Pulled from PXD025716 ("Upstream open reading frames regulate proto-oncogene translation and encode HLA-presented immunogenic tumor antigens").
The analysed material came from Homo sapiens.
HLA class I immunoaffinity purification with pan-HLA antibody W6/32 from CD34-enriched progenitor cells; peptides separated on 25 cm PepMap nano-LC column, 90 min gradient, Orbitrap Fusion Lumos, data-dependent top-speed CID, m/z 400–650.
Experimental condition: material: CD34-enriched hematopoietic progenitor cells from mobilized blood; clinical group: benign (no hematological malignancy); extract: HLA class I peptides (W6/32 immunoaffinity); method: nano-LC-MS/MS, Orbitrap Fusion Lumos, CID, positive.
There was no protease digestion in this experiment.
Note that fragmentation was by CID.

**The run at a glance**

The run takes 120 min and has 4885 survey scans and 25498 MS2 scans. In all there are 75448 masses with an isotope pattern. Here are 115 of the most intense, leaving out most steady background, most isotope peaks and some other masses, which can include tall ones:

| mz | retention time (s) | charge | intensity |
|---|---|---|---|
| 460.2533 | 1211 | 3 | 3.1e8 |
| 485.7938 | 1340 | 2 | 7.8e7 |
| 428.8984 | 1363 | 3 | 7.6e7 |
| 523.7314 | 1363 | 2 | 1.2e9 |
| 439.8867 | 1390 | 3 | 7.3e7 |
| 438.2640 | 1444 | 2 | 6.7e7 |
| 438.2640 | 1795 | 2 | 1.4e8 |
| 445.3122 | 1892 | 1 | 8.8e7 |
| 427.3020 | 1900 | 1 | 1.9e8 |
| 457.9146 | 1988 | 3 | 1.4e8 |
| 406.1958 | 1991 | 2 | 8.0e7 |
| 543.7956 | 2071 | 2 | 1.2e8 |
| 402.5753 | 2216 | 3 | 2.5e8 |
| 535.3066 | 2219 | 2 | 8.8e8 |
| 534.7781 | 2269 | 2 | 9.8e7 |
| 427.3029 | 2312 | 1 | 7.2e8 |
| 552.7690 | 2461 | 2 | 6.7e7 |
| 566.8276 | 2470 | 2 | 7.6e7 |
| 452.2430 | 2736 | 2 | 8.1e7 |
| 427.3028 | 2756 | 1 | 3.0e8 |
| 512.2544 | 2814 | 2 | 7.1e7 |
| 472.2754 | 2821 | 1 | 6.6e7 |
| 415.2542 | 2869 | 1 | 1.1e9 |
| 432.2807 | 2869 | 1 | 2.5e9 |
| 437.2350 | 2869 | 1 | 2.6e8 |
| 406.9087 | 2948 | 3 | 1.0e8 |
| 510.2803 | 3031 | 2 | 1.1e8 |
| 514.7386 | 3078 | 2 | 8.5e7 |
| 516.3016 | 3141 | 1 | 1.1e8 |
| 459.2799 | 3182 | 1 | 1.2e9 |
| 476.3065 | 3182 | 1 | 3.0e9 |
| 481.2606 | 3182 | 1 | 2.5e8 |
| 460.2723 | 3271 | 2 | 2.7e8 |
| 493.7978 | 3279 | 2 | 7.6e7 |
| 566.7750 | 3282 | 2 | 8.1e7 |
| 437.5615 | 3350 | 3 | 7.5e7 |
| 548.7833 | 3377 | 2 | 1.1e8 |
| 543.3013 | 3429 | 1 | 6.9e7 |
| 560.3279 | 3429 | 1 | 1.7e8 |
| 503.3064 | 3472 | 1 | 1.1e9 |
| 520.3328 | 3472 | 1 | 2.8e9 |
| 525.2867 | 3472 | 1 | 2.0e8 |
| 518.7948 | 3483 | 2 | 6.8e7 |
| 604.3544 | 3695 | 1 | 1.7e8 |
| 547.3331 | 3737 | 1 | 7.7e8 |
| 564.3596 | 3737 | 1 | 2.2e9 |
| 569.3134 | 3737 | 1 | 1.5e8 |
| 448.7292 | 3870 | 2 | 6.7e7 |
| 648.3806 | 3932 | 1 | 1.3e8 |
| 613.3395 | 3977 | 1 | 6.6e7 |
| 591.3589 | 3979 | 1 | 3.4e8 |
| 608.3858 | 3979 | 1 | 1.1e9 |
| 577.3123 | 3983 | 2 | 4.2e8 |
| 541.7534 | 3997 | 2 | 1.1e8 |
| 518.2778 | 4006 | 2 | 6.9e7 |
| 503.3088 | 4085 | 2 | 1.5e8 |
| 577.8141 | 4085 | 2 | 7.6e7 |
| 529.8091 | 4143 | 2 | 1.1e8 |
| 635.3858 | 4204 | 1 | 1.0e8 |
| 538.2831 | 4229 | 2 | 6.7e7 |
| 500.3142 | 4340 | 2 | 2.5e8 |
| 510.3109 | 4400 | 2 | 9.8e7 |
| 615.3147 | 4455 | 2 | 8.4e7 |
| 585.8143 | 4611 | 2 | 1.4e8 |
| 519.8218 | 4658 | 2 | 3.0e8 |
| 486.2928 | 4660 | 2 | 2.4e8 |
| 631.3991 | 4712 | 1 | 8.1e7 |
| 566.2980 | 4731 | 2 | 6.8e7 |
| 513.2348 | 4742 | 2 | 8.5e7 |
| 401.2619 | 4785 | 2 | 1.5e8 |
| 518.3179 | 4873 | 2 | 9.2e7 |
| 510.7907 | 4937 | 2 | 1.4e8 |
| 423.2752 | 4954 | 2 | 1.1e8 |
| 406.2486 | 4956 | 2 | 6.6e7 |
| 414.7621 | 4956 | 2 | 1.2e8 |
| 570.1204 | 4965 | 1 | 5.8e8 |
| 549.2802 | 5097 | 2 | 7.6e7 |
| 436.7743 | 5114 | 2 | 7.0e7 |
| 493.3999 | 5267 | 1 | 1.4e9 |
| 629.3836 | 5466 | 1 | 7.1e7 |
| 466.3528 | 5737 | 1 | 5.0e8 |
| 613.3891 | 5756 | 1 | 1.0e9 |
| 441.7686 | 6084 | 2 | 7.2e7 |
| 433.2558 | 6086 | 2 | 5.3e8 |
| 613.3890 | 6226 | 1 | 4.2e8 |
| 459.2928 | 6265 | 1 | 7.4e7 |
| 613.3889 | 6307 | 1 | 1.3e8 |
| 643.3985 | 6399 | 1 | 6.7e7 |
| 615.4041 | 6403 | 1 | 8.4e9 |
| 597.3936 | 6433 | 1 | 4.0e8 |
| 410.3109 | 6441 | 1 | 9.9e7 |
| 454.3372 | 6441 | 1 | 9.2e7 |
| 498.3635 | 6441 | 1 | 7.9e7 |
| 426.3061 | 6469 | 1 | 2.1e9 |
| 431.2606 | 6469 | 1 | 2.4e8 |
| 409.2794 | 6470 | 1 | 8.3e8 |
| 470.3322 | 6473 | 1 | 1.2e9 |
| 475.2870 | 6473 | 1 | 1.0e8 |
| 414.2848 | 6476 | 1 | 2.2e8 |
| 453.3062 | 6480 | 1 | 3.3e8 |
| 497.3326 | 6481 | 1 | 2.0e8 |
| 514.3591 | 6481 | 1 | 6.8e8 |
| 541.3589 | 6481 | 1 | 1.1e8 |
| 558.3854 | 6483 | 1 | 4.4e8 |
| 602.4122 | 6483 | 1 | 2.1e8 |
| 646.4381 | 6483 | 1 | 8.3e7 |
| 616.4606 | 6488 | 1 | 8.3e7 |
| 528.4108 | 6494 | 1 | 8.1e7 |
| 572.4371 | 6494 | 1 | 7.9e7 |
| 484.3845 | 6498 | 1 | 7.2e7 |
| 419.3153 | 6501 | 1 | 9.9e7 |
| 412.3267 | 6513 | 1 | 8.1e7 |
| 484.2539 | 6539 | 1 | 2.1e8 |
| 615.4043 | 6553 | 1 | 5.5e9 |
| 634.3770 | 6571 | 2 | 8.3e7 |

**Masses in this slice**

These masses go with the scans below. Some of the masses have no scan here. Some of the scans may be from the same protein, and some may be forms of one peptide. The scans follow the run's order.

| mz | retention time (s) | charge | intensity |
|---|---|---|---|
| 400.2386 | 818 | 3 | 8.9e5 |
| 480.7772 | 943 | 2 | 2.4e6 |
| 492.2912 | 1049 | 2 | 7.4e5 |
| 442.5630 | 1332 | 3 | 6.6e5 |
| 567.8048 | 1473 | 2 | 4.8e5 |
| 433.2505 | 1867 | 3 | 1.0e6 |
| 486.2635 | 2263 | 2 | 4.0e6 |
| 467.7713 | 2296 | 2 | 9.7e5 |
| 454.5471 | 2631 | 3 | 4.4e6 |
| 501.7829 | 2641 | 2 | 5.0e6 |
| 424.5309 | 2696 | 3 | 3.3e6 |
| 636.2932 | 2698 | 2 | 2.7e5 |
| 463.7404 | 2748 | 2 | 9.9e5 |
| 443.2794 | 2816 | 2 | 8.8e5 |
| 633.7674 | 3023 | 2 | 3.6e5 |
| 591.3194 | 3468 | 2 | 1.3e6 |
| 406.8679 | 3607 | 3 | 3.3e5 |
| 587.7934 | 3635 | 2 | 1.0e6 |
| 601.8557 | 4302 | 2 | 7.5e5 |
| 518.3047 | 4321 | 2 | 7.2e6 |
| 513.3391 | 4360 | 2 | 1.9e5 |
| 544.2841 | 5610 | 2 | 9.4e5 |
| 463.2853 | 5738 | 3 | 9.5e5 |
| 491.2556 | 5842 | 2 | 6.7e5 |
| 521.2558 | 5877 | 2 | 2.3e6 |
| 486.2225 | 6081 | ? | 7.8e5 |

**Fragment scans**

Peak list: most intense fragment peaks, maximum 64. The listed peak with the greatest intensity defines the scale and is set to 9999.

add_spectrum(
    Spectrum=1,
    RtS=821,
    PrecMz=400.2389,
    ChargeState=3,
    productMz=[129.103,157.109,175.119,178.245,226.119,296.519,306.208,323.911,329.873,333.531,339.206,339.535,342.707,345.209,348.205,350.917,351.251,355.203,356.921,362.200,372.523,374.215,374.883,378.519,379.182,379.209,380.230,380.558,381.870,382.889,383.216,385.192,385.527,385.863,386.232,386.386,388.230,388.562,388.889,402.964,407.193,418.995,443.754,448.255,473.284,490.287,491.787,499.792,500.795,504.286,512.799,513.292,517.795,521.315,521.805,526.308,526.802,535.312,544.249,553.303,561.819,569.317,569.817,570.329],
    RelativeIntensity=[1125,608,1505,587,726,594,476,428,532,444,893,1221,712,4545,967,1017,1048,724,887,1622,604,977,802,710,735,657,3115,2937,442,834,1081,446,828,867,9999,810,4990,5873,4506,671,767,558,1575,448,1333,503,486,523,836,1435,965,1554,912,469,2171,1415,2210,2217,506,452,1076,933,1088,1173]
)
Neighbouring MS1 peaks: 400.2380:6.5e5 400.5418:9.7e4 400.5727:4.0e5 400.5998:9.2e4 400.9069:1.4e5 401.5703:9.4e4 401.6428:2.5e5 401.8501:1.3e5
Identified fragments:
175.119	y1 +R
374.215	y3 +AQ
473.284	y4 +V
443.754	y7^2 +WAR
521.805	y8^2 +R
348.205	y8^3
157.109	b2^2 +RR
570.329	b4 +WA
512.799	b8^2
513.292	y8-NH3^2
553.303	b4-NH3
355.203	b5-NH3^2
504.286	b8-NH3^2
Best candidate: RRWARVAQR
Conf.: firm, 99%
Protein: Lysine-specific demethylase 5C (KDM5C, P41229) (or a close relative)

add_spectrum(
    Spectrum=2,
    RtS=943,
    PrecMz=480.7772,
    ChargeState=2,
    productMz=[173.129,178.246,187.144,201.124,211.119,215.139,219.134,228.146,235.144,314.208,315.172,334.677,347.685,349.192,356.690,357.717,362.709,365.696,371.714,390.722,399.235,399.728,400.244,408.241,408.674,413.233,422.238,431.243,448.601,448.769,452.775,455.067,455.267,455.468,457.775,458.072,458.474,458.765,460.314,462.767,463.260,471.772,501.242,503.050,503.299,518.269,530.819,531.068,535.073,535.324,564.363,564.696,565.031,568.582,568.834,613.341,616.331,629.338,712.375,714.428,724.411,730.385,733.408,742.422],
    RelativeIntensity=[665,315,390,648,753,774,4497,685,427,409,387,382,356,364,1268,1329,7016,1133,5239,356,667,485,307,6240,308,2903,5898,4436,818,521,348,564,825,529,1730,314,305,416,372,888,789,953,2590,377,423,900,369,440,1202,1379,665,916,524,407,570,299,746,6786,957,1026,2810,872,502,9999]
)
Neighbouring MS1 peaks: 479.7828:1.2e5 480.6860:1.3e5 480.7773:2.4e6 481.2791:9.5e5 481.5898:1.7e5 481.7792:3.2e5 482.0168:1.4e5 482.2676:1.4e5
Identified fragments:
219.134	y2 +TV
460.314	y4 +KI
733.408	y7 +SGE
228.146	b2 +AR
501.242	b5 +SGE
629.338	b6 +K
742.422	b7 +I
371.714	b7^2
422.238	b8^2 +T
201.124	y2-H2O
314.208	y3-H2O
211.119	b2-NH3
724.411	b7-H2O
362.709	b7-H2O^2
413.233	b8-H2O^2
714.428	a7
471.772	parent-H2O^2
187.144	int IT-CO
215.139	int IT
Best candidate: ARSGEKITV
Conf.: firm, 99%
Protein: BOS complex subunit NOMO2 (NOMO2, Q5JPE7) (or a close relative)

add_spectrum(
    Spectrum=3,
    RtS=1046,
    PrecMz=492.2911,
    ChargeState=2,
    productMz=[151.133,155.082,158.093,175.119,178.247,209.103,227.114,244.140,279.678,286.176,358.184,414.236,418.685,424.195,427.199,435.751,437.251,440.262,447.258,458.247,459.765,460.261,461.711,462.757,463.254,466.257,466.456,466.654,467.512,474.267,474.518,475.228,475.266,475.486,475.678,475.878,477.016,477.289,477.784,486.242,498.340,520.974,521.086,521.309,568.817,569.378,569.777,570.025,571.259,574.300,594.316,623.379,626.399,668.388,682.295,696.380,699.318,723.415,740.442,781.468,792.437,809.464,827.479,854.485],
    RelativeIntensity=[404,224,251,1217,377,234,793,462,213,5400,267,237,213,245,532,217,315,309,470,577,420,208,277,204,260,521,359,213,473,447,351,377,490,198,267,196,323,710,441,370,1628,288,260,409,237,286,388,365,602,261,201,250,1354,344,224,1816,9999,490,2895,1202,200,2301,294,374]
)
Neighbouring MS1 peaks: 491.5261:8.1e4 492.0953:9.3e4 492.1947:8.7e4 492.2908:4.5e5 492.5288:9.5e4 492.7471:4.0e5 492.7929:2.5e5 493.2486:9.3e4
Identified fragments:
175.119	y1 +R
498.340	y4 +PLL
569.378	y5 +A
626.399	y6 +G
740.442	y7 +N
244.140	b2 +SR
358.184	b3 +N
486.242	b5 +GA
696.380	b7 +PL
809.464	b8 +L
158.093	y1-NH3
723.415	y7-NH3
440.262	y8-NH3^2
227.114	b2-NH3
792.437	b8-NH3
458.247	a5
668.388	a7
781.468	a8
Best candidate: SRNGAPLLR
Conf.: firm, 99%
Protein: Bromodomain-containing protein 1 (BRD1, O95696)
Likely also present: GRNNEQPGL/2 at m/z 492.75, with y3 286.176, y4 414.236, b5 571.259, b6 699.318

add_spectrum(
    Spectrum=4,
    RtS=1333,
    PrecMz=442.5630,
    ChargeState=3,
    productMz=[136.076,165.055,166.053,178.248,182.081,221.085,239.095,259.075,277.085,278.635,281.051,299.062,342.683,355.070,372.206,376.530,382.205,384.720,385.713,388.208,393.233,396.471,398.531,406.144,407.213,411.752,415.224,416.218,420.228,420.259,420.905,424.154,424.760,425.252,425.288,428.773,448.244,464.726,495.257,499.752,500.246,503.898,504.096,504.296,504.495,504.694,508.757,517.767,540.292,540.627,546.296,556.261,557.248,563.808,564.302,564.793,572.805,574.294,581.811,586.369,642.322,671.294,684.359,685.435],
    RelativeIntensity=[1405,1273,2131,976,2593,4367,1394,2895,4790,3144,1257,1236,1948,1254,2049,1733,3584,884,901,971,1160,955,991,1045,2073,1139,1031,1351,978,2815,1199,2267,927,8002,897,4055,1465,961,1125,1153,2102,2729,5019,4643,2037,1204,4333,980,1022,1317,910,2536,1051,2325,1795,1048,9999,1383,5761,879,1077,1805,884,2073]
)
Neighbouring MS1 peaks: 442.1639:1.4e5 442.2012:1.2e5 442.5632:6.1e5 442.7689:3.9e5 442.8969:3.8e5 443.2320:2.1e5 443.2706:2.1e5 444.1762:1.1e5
Identified fragments:
182.081	y1 +Y
495.257	y4 +NAK
642.322	y5 +F
385.713	y6^2 +K
556.261	b4
278.635	b4^2
684.359	b5 +K
342.683	b5^2
416.218	b6^2 +F
508.757	b8^2 +NA
572.805	b9^2 +K
407.213	b6-H2O^2
464.726	b7-NH3^2
499.752	b8-H2O^2
500.246	b8-NH3^2
136.076	imm(Y)
Best candidate: HRFDKFNAKY
Conf.: firm, 99%
Protein: AMP deaminase 2 (AMPD2, Q01433)

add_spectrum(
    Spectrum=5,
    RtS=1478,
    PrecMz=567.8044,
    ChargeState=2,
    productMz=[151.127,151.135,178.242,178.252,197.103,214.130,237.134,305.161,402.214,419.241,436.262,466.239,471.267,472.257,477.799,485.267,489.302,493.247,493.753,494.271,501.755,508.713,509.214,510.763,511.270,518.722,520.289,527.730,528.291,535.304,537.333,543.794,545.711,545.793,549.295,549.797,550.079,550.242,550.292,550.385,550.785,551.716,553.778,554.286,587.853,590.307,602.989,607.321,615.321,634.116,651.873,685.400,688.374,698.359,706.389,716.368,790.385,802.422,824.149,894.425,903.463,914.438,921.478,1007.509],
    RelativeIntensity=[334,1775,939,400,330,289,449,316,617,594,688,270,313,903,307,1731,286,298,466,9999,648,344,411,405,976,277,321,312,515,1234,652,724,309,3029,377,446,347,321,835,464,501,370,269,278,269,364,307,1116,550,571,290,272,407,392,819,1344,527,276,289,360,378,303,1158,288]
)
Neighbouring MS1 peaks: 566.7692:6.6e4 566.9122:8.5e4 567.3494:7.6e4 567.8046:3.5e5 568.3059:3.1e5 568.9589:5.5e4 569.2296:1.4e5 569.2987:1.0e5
Identified fragments:
419.241	y3 +PRF
520.289	y4 +T
607.321	y5 +S
706.389	y6 +V
921.478	y8 +SQ
214.130	b2 +GR
528.291	b5 +SQV
615.321	b6 +S
716.368	b7 +T
485.267	b9^2 +PR
305.161	y2-NH3
402.214	y3-NH3
688.374	y6-H2O
903.463	y8-H2O
197.103	b2-NH3
698.359	b7-H2O
471.267	int RSQV
Best candidate: GRSQVSTPRF
Conf.: firm, 99%
Protein: Securin (PTTG1, O95997)

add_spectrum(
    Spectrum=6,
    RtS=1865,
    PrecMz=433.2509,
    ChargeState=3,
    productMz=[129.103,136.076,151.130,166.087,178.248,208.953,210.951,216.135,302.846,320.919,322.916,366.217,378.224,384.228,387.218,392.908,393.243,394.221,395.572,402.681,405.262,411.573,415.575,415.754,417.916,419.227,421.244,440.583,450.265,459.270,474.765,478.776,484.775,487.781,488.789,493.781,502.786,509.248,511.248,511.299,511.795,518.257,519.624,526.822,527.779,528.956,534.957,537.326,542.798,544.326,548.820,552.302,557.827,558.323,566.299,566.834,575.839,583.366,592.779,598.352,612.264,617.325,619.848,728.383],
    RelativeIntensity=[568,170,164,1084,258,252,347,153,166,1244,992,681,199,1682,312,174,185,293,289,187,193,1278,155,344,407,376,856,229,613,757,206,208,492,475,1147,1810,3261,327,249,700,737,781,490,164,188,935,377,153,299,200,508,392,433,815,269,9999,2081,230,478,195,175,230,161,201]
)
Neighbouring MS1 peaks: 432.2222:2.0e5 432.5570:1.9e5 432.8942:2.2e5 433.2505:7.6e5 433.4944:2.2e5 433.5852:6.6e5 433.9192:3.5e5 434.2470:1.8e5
Identified fragments:
166.087	y1 +F
415.754	b6^2
459.270	b7^2 +S
502.786	b8^2 +S
566.834	b9^2 +K
537.326	b4-NH3
450.265	b7-H2O^2
493.781	b8-H2O^2
557.827	b9-H2O^2
558.323	b9-NH3^2
216.135	int SK
136.076	imm(Y)
Best candidate: RRLQYLSSKF
Conf.: good, 90%
Protein: AMP deaminase 2 (AMPD2, Q01433)

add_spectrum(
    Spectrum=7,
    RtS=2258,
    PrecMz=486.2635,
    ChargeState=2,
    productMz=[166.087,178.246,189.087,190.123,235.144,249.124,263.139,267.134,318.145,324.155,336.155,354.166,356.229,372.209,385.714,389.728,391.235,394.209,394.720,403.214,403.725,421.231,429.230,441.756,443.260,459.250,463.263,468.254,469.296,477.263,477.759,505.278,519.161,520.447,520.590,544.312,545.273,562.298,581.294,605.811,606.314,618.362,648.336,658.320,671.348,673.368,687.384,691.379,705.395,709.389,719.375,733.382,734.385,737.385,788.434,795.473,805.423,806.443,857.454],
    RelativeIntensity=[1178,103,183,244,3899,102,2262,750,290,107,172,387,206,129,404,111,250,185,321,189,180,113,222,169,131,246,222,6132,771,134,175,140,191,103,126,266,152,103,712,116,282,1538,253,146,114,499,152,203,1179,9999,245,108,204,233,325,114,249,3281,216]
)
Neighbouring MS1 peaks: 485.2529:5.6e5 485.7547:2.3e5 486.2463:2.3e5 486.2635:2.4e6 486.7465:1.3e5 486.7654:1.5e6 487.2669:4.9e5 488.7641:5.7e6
Identified fragments:
166.087	y1 +F
267.134	y2 +T
354.166	y3 +S
581.294	y6 +GGL
709.389	y7 +K
263.139	b2 +YV
391.235	b3 +K
505.278	b5 +GG
618.362	b6 +L
705.395	b7 +S
806.443	b8 +T
403.725	b8^2
249.124	y2-H2O
336.155	y3-H2O
691.379	y7-H2O
687.384	b7-H2O
788.434	b8-H2O
394.720	b8-H2O^2
235.144	a2
477.263	parent-H2O^2
189.087	int ST
356.229	int KGGL
Best candidate: YVKGGLSTF
Conf.: firm, 99%
Protein: Exocyst complex component 2 (EXOC2, Q96KP1)
Likely also present: AYDKAVASF/2 at m/z 486.25, with y3 324.155, b6 648.336, b7 719.375, y7 737.385

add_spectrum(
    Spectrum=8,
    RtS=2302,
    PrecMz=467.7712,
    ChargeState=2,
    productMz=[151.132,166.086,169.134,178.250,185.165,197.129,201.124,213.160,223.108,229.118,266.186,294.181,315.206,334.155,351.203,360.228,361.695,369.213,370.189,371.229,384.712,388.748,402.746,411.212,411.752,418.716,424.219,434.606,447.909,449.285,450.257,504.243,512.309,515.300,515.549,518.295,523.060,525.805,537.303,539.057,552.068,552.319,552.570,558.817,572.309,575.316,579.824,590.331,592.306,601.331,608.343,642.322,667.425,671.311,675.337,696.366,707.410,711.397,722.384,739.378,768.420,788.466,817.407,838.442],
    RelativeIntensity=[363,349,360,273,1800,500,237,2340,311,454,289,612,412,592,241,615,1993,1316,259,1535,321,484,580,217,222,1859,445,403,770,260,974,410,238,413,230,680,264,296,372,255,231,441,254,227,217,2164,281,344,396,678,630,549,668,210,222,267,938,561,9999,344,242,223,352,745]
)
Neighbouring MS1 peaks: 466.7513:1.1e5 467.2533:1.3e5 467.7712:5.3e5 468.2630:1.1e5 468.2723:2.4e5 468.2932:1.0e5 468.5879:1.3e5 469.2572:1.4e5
Identified fragments:
518.295	y6
575.316	y7 +G
722.384	y8 +F
361.695	y8^2
213.160	b2 +VL
360.228	b3 +F
788.466	b8
185.165	a2
Best candidate: VLFGGKVSGA
Conf.: good, 90%
Protein: Sphingosine-1-phosphate transporter MFSD2B (MFSD2B, A6NFX1)

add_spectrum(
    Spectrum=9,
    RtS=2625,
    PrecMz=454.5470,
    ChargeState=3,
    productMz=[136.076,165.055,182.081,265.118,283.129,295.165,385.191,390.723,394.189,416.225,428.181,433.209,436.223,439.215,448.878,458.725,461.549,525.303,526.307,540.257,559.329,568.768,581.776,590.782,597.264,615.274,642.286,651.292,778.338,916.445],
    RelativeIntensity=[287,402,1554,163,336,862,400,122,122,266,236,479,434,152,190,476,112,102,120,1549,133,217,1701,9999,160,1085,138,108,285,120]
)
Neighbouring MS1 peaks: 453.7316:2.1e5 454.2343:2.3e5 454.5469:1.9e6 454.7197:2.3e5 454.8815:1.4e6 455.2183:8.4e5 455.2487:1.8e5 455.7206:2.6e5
Identified fragments:
182.081	y1 +Y
283.129	y2 +T
385.191	b6^2
916.445	b7 +F
458.725	b7^2
540.257	b8^2 +Y
590.782	b9^2 +T
265.118	y2-H2O
428.181	y3-H2O
581.776	b9-H2O^2
136.076	imm(Y)
Best candidate: HRFEQAFYTY
Conf.: good, 90%
Protein: BOS complex subunit NOMO2 (NOMO2, Q5JPE7) (or a close relative)

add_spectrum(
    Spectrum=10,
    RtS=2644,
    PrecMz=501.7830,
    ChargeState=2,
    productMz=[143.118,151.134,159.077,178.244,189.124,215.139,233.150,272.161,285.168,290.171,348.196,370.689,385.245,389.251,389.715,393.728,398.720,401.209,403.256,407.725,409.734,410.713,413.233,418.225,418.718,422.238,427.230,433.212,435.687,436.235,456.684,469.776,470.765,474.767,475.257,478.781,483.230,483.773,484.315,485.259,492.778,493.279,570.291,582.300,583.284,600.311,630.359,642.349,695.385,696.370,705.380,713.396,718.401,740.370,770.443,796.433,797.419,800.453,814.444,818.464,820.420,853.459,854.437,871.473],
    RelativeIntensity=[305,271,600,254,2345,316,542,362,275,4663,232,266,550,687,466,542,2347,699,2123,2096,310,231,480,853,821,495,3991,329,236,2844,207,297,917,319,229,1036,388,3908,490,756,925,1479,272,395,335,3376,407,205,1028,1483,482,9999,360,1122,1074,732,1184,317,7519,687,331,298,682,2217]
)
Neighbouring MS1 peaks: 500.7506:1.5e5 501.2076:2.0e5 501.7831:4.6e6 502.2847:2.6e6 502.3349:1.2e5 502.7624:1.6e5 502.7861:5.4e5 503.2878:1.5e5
Identified fragments:
189.124	y2 +GL
290.171	y3 +T
403.256	y4 +L
718.401	y7 +TDV
285.168	b2 +QR
600.311	b5 +TDV
713.396	b6 +L
814.444	b7 +T
407.725	b7^2
871.473	b8 +G
436.235	b8^2
272.161	y3-H2O
385.245	y4-H2O
484.315	y5-H2O
483.230	b4-H2O
582.300	b5-H2O
583.284	b5-NH3
695.385	b6-H2O
696.370	b6-NH3
348.196	b6-H2O^2
796.433	b7-H2O
797.419	b7-NH3
398.720	b7-H2O^2
853.459	b8-H2O
854.437	b8-NH3
427.230	b8-H2O^2
492.778	parent-H2O^2
159.077	int TG
215.139	int LT
Best candidate: QRTDVLTGL
Conf.: firm, 99%
Protein: Sterile alpha motif domain-containing protein 1 (SAMD1, Q6SPF0)
Likely also present: ALLDQTKTL/2 at m/z 501.80, with y2 233.150, b6 642.349, y6 705.380, b7 770.443, y7 818.464

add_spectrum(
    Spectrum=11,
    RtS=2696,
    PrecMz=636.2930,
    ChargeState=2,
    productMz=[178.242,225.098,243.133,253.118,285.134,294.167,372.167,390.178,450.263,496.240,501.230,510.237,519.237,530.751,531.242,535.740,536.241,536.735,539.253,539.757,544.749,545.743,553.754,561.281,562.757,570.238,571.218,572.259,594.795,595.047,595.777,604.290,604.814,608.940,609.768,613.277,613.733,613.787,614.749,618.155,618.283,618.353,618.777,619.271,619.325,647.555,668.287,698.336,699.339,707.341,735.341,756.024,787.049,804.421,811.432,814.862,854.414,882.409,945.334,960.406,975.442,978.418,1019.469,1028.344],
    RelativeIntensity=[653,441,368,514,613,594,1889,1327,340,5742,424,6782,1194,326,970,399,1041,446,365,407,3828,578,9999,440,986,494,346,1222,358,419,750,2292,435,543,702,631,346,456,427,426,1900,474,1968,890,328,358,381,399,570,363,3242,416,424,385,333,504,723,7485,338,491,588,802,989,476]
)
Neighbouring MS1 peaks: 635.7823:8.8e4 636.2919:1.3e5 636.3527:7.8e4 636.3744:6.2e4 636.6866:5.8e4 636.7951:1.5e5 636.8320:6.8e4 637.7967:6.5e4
Identified fragments:
253.118	y2 +SF
390.178	y3 +H
668.287	y5 +MF
978.418	y7 +FY
294.167	b2 +HR
735.341	b5 +FYM
882.409	b6 +F
1019.469	b7 +H
510.237	b7^2
553.754	b8^2 +S
372.167	y3-H2O
519.237	y4-H2O
960.406	y7-H2O
501.230	b7-H2O^2
544.749	b8-H2O^2
707.341	a5
854.414	a6
225.098	int HS
285.134	int FH
Best candidate: HRFYMFHSF
Conf.: firm, 99%
Protein: Cyclin-K (CCNK, O75909)

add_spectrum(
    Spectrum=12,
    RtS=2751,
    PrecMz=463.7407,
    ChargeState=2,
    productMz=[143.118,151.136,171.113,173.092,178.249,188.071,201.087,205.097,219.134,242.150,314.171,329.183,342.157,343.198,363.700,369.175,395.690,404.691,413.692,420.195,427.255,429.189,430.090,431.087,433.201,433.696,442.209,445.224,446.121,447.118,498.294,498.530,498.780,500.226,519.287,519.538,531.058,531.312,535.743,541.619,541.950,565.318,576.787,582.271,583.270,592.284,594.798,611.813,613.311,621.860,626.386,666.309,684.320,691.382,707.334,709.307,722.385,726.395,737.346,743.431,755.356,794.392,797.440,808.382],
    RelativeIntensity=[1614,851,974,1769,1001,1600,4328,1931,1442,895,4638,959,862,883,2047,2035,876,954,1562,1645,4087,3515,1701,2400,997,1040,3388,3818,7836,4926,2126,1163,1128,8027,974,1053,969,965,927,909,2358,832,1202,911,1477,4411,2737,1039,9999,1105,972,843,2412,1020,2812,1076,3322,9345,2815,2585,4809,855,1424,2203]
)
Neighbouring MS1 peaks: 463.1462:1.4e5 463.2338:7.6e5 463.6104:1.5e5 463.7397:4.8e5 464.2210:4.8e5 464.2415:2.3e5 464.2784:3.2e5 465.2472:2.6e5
Identified fragments:
205.097	y1 +W
342.157	y2 +H
429.189	y3 +S
500.226	y4 +A
613.311	y5 +I
726.395	y6 +I
363.700	y6^2
201.087	b2 +AE
314.171	b3 +I
427.255	b4 +I
498.294	b5 +A
722.385	b7 +SH
173.092	a2
Best candidate: AEIIASHW
Conf.: firm, 99%
Protein: Rabankyrin-5 (ANKFY1, Q9P2R3)

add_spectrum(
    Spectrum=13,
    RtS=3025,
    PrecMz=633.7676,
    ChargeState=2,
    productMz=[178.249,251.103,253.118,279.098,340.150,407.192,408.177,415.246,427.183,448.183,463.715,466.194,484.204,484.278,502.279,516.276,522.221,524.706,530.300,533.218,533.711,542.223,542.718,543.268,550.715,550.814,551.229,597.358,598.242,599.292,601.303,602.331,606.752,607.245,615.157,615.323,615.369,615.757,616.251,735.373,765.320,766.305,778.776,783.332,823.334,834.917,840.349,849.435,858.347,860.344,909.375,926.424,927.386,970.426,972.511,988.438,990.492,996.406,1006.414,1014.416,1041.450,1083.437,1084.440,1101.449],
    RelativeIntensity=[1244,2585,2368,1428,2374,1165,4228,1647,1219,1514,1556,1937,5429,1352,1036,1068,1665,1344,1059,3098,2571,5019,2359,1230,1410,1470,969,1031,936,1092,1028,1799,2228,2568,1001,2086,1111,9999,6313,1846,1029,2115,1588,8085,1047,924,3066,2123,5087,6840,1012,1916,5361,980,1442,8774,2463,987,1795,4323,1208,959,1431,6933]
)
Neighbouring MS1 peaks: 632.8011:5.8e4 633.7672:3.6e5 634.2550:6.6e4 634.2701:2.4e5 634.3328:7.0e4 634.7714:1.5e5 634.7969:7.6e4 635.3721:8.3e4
Identified fragments:
253.118	y2 +SF
340.150	y3 +S
427.183	y4 +S
484.204	y5 +G
860.344	y8 +DNF
988.438	y9 +K
279.098	b2 +DY
407.192	b3 +K
522.221	b4 +D
783.332	b6 +NF
840.349	b7 +G
927.386	b8 +S
1014.416	b9 +S
1101.449	b10 +S
551.229	b10^2
466.194	y5-H2O
970.426	y9-H2O
765.320	b6-H2O
766.305	b6-NH3
823.334	b7-NH3
909.375	b8-H2O
996.406	b9-H2O
1083.437	b10-H2O
542.223	b10-H2O^2
542.718	b10-NH3^2
251.103	a2
Best candidate: DYKDNFGSSSF
Conf.: firm, 99%
Protein: Cyclin-dependent kinase 13 (CDK13, Q14004)

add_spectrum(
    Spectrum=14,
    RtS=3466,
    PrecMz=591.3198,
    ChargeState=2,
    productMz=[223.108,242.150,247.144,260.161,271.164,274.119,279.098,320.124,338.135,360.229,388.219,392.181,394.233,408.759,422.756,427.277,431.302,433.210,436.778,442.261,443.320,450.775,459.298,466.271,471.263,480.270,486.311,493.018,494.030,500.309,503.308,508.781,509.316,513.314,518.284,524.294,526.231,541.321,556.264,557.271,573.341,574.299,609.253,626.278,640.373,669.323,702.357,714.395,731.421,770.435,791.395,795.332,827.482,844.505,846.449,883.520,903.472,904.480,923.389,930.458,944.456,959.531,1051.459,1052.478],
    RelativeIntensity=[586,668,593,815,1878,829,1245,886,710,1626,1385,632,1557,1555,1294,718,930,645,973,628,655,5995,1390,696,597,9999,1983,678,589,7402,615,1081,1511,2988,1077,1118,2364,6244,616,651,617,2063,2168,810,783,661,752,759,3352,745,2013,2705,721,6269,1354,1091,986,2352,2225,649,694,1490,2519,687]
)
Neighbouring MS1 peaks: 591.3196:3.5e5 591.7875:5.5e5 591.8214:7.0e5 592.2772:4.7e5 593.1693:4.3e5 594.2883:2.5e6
Identified fragments:
223.108	y2 +GF
338.135	y3 +D
669.323	y6 +AFI
513.314	b4
731.421	b6 +AF
844.505	b7 +I
422.756	b7^2
959.531	b8 +D
480.270	b8^2
508.781	b9^2 +G
320.124	y3-H2O
433.210	y4-H2O
714.395	b6-NH3
827.482	b7-NH3
471.263	b8-H2O^2
Best candidate: KRLDAFIDGF
Conf.: firm, 99%
Protein: Kelch-like protein 36 (KLHL36, Q8N4N3)

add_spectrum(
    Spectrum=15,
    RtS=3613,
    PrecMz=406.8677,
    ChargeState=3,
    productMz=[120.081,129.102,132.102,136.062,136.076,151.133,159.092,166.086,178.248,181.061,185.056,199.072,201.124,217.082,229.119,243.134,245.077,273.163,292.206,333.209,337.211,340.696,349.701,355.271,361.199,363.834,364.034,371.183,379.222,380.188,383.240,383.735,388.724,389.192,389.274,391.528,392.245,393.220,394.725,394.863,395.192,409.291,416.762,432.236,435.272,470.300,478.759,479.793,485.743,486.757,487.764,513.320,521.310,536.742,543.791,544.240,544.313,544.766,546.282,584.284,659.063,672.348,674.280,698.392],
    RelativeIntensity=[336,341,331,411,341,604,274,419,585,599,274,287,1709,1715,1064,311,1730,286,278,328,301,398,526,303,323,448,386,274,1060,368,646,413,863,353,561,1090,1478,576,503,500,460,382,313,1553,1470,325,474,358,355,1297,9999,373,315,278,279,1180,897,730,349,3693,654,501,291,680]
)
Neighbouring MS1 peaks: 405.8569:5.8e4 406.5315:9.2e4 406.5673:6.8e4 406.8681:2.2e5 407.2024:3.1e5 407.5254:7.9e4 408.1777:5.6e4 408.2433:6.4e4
Identified fragments:
361.199	y2 +RW
432.236	y3 +A
273.163	y4^2 +L
337.211	y5^2 +K
394.725	y6^2 +D
487.764	y7^2 +W
245.077	b2 +DE
674.280	b5 +WDK
478.759	y7-H2O^2
217.082	a2
159.092	imm(W)
Best candidate: DEWDKLARW
Conf.: firm, 99%
Protein: AMP deaminase 2 (AMPD2, Q01433)

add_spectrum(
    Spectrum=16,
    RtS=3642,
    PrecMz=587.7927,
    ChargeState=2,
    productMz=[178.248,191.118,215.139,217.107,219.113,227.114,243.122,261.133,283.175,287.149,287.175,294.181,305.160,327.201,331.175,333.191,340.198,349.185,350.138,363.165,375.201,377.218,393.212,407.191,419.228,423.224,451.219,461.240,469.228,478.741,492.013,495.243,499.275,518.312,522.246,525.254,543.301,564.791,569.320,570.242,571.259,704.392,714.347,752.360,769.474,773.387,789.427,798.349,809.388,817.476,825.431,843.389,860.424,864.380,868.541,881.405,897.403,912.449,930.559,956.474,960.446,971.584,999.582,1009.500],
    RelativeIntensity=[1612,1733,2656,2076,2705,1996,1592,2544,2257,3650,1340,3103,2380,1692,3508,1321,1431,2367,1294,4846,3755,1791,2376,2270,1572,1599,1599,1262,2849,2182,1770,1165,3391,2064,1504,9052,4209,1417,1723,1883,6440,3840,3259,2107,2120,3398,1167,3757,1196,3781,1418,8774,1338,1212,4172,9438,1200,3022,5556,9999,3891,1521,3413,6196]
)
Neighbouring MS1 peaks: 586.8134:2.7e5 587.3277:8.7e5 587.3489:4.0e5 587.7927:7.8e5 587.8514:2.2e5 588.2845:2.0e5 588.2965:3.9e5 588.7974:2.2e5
Identified fragments:
294.181	y2 +KF
423.224	y3 +E
714.347	y5 +QY
843.389	y6 +E
956.474	y7 +I
478.741	y7^2
219.113	b2 +FA
461.240	b4 +IE
752.360	b6 +QY
881.405	b7 +E
1009.500	b8 +K
864.380	b7-NH3
191.118	a2
Best candidate: FAIEQYEKF
Conf.: firm, 99%
Protein: Fanconi anemia group I protein (FANCI, Q9NVI1)

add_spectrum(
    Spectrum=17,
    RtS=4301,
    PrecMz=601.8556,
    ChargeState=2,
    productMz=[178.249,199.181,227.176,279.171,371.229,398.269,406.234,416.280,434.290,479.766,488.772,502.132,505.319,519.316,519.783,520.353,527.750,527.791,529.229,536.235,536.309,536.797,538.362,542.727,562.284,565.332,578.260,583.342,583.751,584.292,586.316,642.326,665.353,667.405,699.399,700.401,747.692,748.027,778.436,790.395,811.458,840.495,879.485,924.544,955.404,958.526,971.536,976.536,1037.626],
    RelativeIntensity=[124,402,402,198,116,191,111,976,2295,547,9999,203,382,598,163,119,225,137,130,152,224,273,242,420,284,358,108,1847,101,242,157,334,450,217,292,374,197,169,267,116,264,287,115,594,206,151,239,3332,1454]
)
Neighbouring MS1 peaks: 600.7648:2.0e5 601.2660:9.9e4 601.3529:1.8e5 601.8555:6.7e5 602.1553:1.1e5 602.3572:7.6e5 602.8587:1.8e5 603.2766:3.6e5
Identified fragments:
279.171	y2 +LF
536.309	y4 +KE
665.353	y5 +E
778.436	y6 +L
879.485	y7 +T
976.536	y8 +P
488.772	y8^2
227.176	b2 +IL
538.362	b5 +PTL
667.405	b6 +E
924.544	b8 +KE
1037.626	b9 +L
519.316	b9^2
958.526	y8-H2O
479.766	y8-H2O^2
536.797	y9-NH3^2
520.353	b5-H2O
199.181	a2
371.229	int LEK
Best candidate: ILPTLEKELF
Conf.: firm, 99%
Protein: Caspase activity and apoptosis inhibitor 1 (CAAP1, Q9H8G2)

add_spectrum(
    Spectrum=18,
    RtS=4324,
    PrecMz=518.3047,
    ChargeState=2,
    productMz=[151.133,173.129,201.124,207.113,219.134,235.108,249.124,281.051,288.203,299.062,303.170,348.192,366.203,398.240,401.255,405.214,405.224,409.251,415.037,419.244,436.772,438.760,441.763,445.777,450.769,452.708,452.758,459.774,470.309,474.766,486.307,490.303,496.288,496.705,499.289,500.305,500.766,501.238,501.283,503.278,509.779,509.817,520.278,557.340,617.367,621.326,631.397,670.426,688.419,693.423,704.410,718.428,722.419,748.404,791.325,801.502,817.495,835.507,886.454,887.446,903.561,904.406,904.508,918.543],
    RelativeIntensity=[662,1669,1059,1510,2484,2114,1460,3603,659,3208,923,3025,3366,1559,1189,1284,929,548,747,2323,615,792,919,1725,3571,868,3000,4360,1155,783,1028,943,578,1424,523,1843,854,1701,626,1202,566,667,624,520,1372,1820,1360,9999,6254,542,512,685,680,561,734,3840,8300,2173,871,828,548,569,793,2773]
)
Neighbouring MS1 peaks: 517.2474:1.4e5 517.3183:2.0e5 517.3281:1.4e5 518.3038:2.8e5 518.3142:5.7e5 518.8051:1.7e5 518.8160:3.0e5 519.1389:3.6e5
Identified fragments:
288.203	y2 +RL
419.244	y3 +M
631.397	y5 +LV
688.419	y6 +G
801.502	y7 +I
401.255	y7^2
436.772	y8^2 +A
235.108	b2 +YA
348.192	b3 +I
405.214	b4 +G
617.367	b6 +LV
748.404	b7 +M
904.508	b8 +R
452.758	b8^2
500.305	y4-H2O
501.283	y4-NH3
207.113	a2
Best candidate: YAIGLVMRL
Conf.: firm, 99%
Protein: Very-long-chain (3R)-3-hydroxyacyl-CoA dehydratase 4 (HACD4, Q5VWC8)
Likely also present: SLLRSIFTV/2 at m/z 518.31, with b2 201.124, y2 219.134, y3 366.203, b4 470.309, b5 557.340, b6 670.426, y6 722.419, b7 817.495, y7 835.507, b8 918.543

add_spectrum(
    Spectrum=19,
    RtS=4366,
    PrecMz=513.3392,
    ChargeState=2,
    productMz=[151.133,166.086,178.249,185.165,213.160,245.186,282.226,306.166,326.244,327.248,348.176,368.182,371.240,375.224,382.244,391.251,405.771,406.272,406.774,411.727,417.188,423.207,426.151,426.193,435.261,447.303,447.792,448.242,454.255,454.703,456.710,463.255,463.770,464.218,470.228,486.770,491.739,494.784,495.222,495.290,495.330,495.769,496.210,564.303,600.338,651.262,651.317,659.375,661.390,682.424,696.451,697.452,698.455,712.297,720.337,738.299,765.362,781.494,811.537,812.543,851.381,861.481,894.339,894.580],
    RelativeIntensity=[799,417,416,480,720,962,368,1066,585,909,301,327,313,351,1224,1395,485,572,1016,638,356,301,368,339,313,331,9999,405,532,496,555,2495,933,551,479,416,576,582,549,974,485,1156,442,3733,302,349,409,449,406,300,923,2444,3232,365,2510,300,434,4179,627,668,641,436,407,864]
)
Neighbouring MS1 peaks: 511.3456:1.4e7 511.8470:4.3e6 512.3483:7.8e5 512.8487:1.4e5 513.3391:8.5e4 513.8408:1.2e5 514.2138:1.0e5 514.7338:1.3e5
Identified fragments:
245.186	y2 +LL
371.240	b3 +RLT
682.424	b6 +PLT
781.494	b7 +V
391.251	b7^2
894.580	b8 +L
447.792	b8^2
326.244	y3-H2O
382.244	b7-H2O^2
Best candidate: RLTPLTVLL
Conf.: tentative, 60%
Alternative assignments: LTLPRSLLL (speculative, 10%)
More than one peptide fits the precursor and some of the fragments.
Protein: Bromodomain-containing protein 1 (BRD1, O95696), if the peptide is right

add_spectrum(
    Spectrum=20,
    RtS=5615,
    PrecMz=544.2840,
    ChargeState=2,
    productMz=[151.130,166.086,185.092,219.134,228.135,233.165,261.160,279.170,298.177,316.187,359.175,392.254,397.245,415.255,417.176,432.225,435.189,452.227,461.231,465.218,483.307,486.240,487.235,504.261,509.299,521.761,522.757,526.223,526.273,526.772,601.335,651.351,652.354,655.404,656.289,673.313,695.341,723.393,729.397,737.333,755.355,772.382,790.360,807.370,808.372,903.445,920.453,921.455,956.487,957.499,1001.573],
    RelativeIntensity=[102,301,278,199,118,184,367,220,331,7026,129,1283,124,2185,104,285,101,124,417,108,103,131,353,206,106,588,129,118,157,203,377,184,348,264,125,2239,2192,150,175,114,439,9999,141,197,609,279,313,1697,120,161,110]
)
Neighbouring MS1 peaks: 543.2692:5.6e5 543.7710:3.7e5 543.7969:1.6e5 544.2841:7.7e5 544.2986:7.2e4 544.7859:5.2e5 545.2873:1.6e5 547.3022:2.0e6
Identified fragments:
219.134	y2 +SL
316.187	y3 +P
415.255	y4 +V
601.335	y5 +W
729.397	y6 +Q
228.135	b2 +NL
359.175	b3 +M
487.235	b4 +Q
673.313	b5 +W
772.382	b6 +V
298.177	y3-H2O
397.245	y4-H2O
956.487	y8-NH3
656.289	b5-NH3
755.355	b6-NH3
185.092	int PS
Best candidate: NLMQWVPSL
Conf.: firm, 99%
Protein: NACHT, LRR and PYD domains-containing protein 1 (NLRP1, Q9C000)
Likely also present: EYAAGPFALF/2 at m/z 543.27, with y1 166.086, y2 279.170, b4 435.189, y6 651.351, b8 807.370, b9 920.453

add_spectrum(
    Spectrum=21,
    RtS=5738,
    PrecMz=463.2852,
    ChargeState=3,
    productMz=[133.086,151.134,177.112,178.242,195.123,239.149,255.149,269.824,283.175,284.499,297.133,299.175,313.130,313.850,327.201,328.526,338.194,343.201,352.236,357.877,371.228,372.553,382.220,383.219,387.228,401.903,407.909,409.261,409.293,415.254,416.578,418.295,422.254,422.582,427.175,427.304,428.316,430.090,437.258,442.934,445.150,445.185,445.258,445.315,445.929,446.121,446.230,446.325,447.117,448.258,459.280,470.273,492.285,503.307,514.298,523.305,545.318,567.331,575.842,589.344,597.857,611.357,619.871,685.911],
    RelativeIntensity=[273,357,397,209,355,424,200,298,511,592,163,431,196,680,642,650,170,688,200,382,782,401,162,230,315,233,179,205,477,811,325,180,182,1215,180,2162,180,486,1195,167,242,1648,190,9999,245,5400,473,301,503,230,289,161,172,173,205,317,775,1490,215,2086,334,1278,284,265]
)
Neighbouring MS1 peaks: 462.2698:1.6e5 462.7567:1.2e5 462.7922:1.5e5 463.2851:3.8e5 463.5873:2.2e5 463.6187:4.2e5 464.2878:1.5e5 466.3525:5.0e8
Identified fragments: none
Best candidate: no peptide assigned

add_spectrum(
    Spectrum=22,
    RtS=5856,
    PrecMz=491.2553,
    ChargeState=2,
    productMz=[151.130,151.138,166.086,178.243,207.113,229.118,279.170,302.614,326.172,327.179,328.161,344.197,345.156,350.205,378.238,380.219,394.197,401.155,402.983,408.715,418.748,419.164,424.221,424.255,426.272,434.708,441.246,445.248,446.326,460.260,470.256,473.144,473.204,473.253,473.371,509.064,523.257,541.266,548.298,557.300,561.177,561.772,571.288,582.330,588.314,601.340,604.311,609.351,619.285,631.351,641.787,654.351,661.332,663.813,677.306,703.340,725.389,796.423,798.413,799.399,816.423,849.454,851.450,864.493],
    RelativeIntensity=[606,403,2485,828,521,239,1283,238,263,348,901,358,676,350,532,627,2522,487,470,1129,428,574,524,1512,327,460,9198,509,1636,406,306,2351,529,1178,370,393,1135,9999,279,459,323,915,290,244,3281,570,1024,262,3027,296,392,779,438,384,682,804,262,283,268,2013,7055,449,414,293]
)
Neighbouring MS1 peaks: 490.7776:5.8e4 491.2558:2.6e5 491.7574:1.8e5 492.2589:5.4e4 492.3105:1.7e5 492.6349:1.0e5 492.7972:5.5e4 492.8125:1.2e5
Identified fragments:
166.086	y1 +F
279.170	y2 +L
394.197	y3 +D
541.266	y4 +F
654.351	y5 +I
725.389	y6 +A
796.423	y7 +A
328.161	b4
441.246	b5 +I
588.314	b6 +F
703.340	b7 +D
816.423	b8 +L
523.257	y4-H2O
849.454	y8-H2O
424.221	b5-NH3
571.288	b6-NH3
798.413	b8-H2O
799.399	b8-NH3
229.118	int DL
Best candidate: NAAAIFDLF
Conf.: firm, 99%
Protein: Rabankyrin-5 (ANKFY1, Q9P2R3)

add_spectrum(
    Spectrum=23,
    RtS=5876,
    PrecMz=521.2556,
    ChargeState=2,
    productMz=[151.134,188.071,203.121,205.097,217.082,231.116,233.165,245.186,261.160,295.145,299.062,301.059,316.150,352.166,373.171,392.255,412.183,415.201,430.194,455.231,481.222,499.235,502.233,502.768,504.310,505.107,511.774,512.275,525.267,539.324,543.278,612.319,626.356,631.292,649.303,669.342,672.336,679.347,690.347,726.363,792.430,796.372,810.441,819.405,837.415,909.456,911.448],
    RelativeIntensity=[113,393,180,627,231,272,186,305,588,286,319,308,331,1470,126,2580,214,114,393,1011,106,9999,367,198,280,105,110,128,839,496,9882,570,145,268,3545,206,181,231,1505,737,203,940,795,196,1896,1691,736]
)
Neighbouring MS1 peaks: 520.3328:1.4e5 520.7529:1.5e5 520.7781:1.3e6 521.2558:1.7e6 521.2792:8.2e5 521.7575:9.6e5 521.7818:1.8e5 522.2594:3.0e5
Identified fragments:
205.097	y1 +W
352.166	y2 +F
499.235	y3 +F
612.319	y4 +L
669.342	y5 +G
726.363	y6 +G
217.082	b2 +SE
316.150	b3 +V
373.171	b4 +G
430.194	b5 +G
543.278	b6 +L
690.347	b7 +F
837.415	b8 +F
481.222	y3-H2O
412.183	b5-H2O
525.267	b6-H2O
672.336	b7-H2O
819.405	b8-H2O
233.165	int LF-CO
261.160	int LF
295.145	int FF
Best candidate: SEVGGLFFW
Conf.: firm, 99%
Protein: Protein RCC2 (RCC2, Q9P258)
Likely also present: VMPSSFFLL/2 at m/z 520.78, with b2 231.116, y2 245.186, y3 392.255, b4 415.201, b5 502.233, y4 539.324, y5 626.356, b6 649.303, b7 796.372, y7 810.441, b8 909.456

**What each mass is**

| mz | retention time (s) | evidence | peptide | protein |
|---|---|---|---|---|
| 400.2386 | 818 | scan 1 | RRWARVAQR | KDM5C (or a close relative) |
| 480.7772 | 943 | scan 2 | ARSGEKITV | NOMO2 (or a close relative) |
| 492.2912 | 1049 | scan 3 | SRNGAPLLR | BRD1 |
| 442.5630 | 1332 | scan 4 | HRFDKFNAKY | AMPD2 |
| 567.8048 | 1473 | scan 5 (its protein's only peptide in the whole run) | GRSQVSTPRF | PTTG1 (rests on one peptide) |
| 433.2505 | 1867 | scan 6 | RRLQYLSSKF | AMPD2 |
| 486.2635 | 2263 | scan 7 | YVKGGLSTF | EXOC2 |
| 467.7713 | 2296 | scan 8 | VLFGGKVSGA | MFSD2B |
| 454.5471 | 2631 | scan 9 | HRFEQAFYTY | NOMO2 (or a close relative) |
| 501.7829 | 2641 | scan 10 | QRTDVLTGL | SAMD1 |
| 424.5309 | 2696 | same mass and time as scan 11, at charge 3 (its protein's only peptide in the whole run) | HRFYMFHSF | CCNK (rests on one peptide) |
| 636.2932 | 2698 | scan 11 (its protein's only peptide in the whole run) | HRFYMFHSF | CCNK (rests on one peptide) |
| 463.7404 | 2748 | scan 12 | AEIIASHW | ANKFY1 |
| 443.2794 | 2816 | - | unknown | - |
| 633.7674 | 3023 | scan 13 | DYKDNFGSSSF | CDK13 |
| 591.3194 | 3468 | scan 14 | KRLDAFIDGF | KLHL36 |
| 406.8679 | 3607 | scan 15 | DEWDKLARW | AMPD2 |
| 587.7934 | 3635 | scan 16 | FAIEQYEKF | FANCI |
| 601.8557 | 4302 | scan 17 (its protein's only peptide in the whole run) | ILPTLEKELF | CAAP1 (rests on one peptide) |
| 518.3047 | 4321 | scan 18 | YAIGLVMRL | HACD4 |
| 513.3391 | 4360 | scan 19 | RLTPLTVLL (uncertain) | BRD1, if the peptide is right |
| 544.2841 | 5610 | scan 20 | NLMQWVPSL | NLRP1 |
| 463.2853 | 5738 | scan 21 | unknown | - |
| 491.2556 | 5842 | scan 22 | NAAAIFDLF | ANKFY1 |
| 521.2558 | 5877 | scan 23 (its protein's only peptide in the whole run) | SEVGGLFFW | RCC2 (rests on one peptide) |
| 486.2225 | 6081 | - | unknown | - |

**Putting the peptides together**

- Scans 2 and 9: 2 peptides of BOS complex subunit NOMO2 (NOMO2, Q5JPE7). These scans cover residues 642-651 and 757-765 of its 1267 residues. Each could also come from a close relative.
- Scans 4, 6 and 15: 3 peptides of AMP deaminase 2 (AMPD2, Q01433). These scans cover residues 323-332, 431-440 and 495-503 of its 825 residues.
- Scans 12 and 22: 2 peptides of Rabankyrin-5 (ANKFY1, Q9P2R3). These scans cover residues 187-194 and 1020-1028 of its 1169 residues.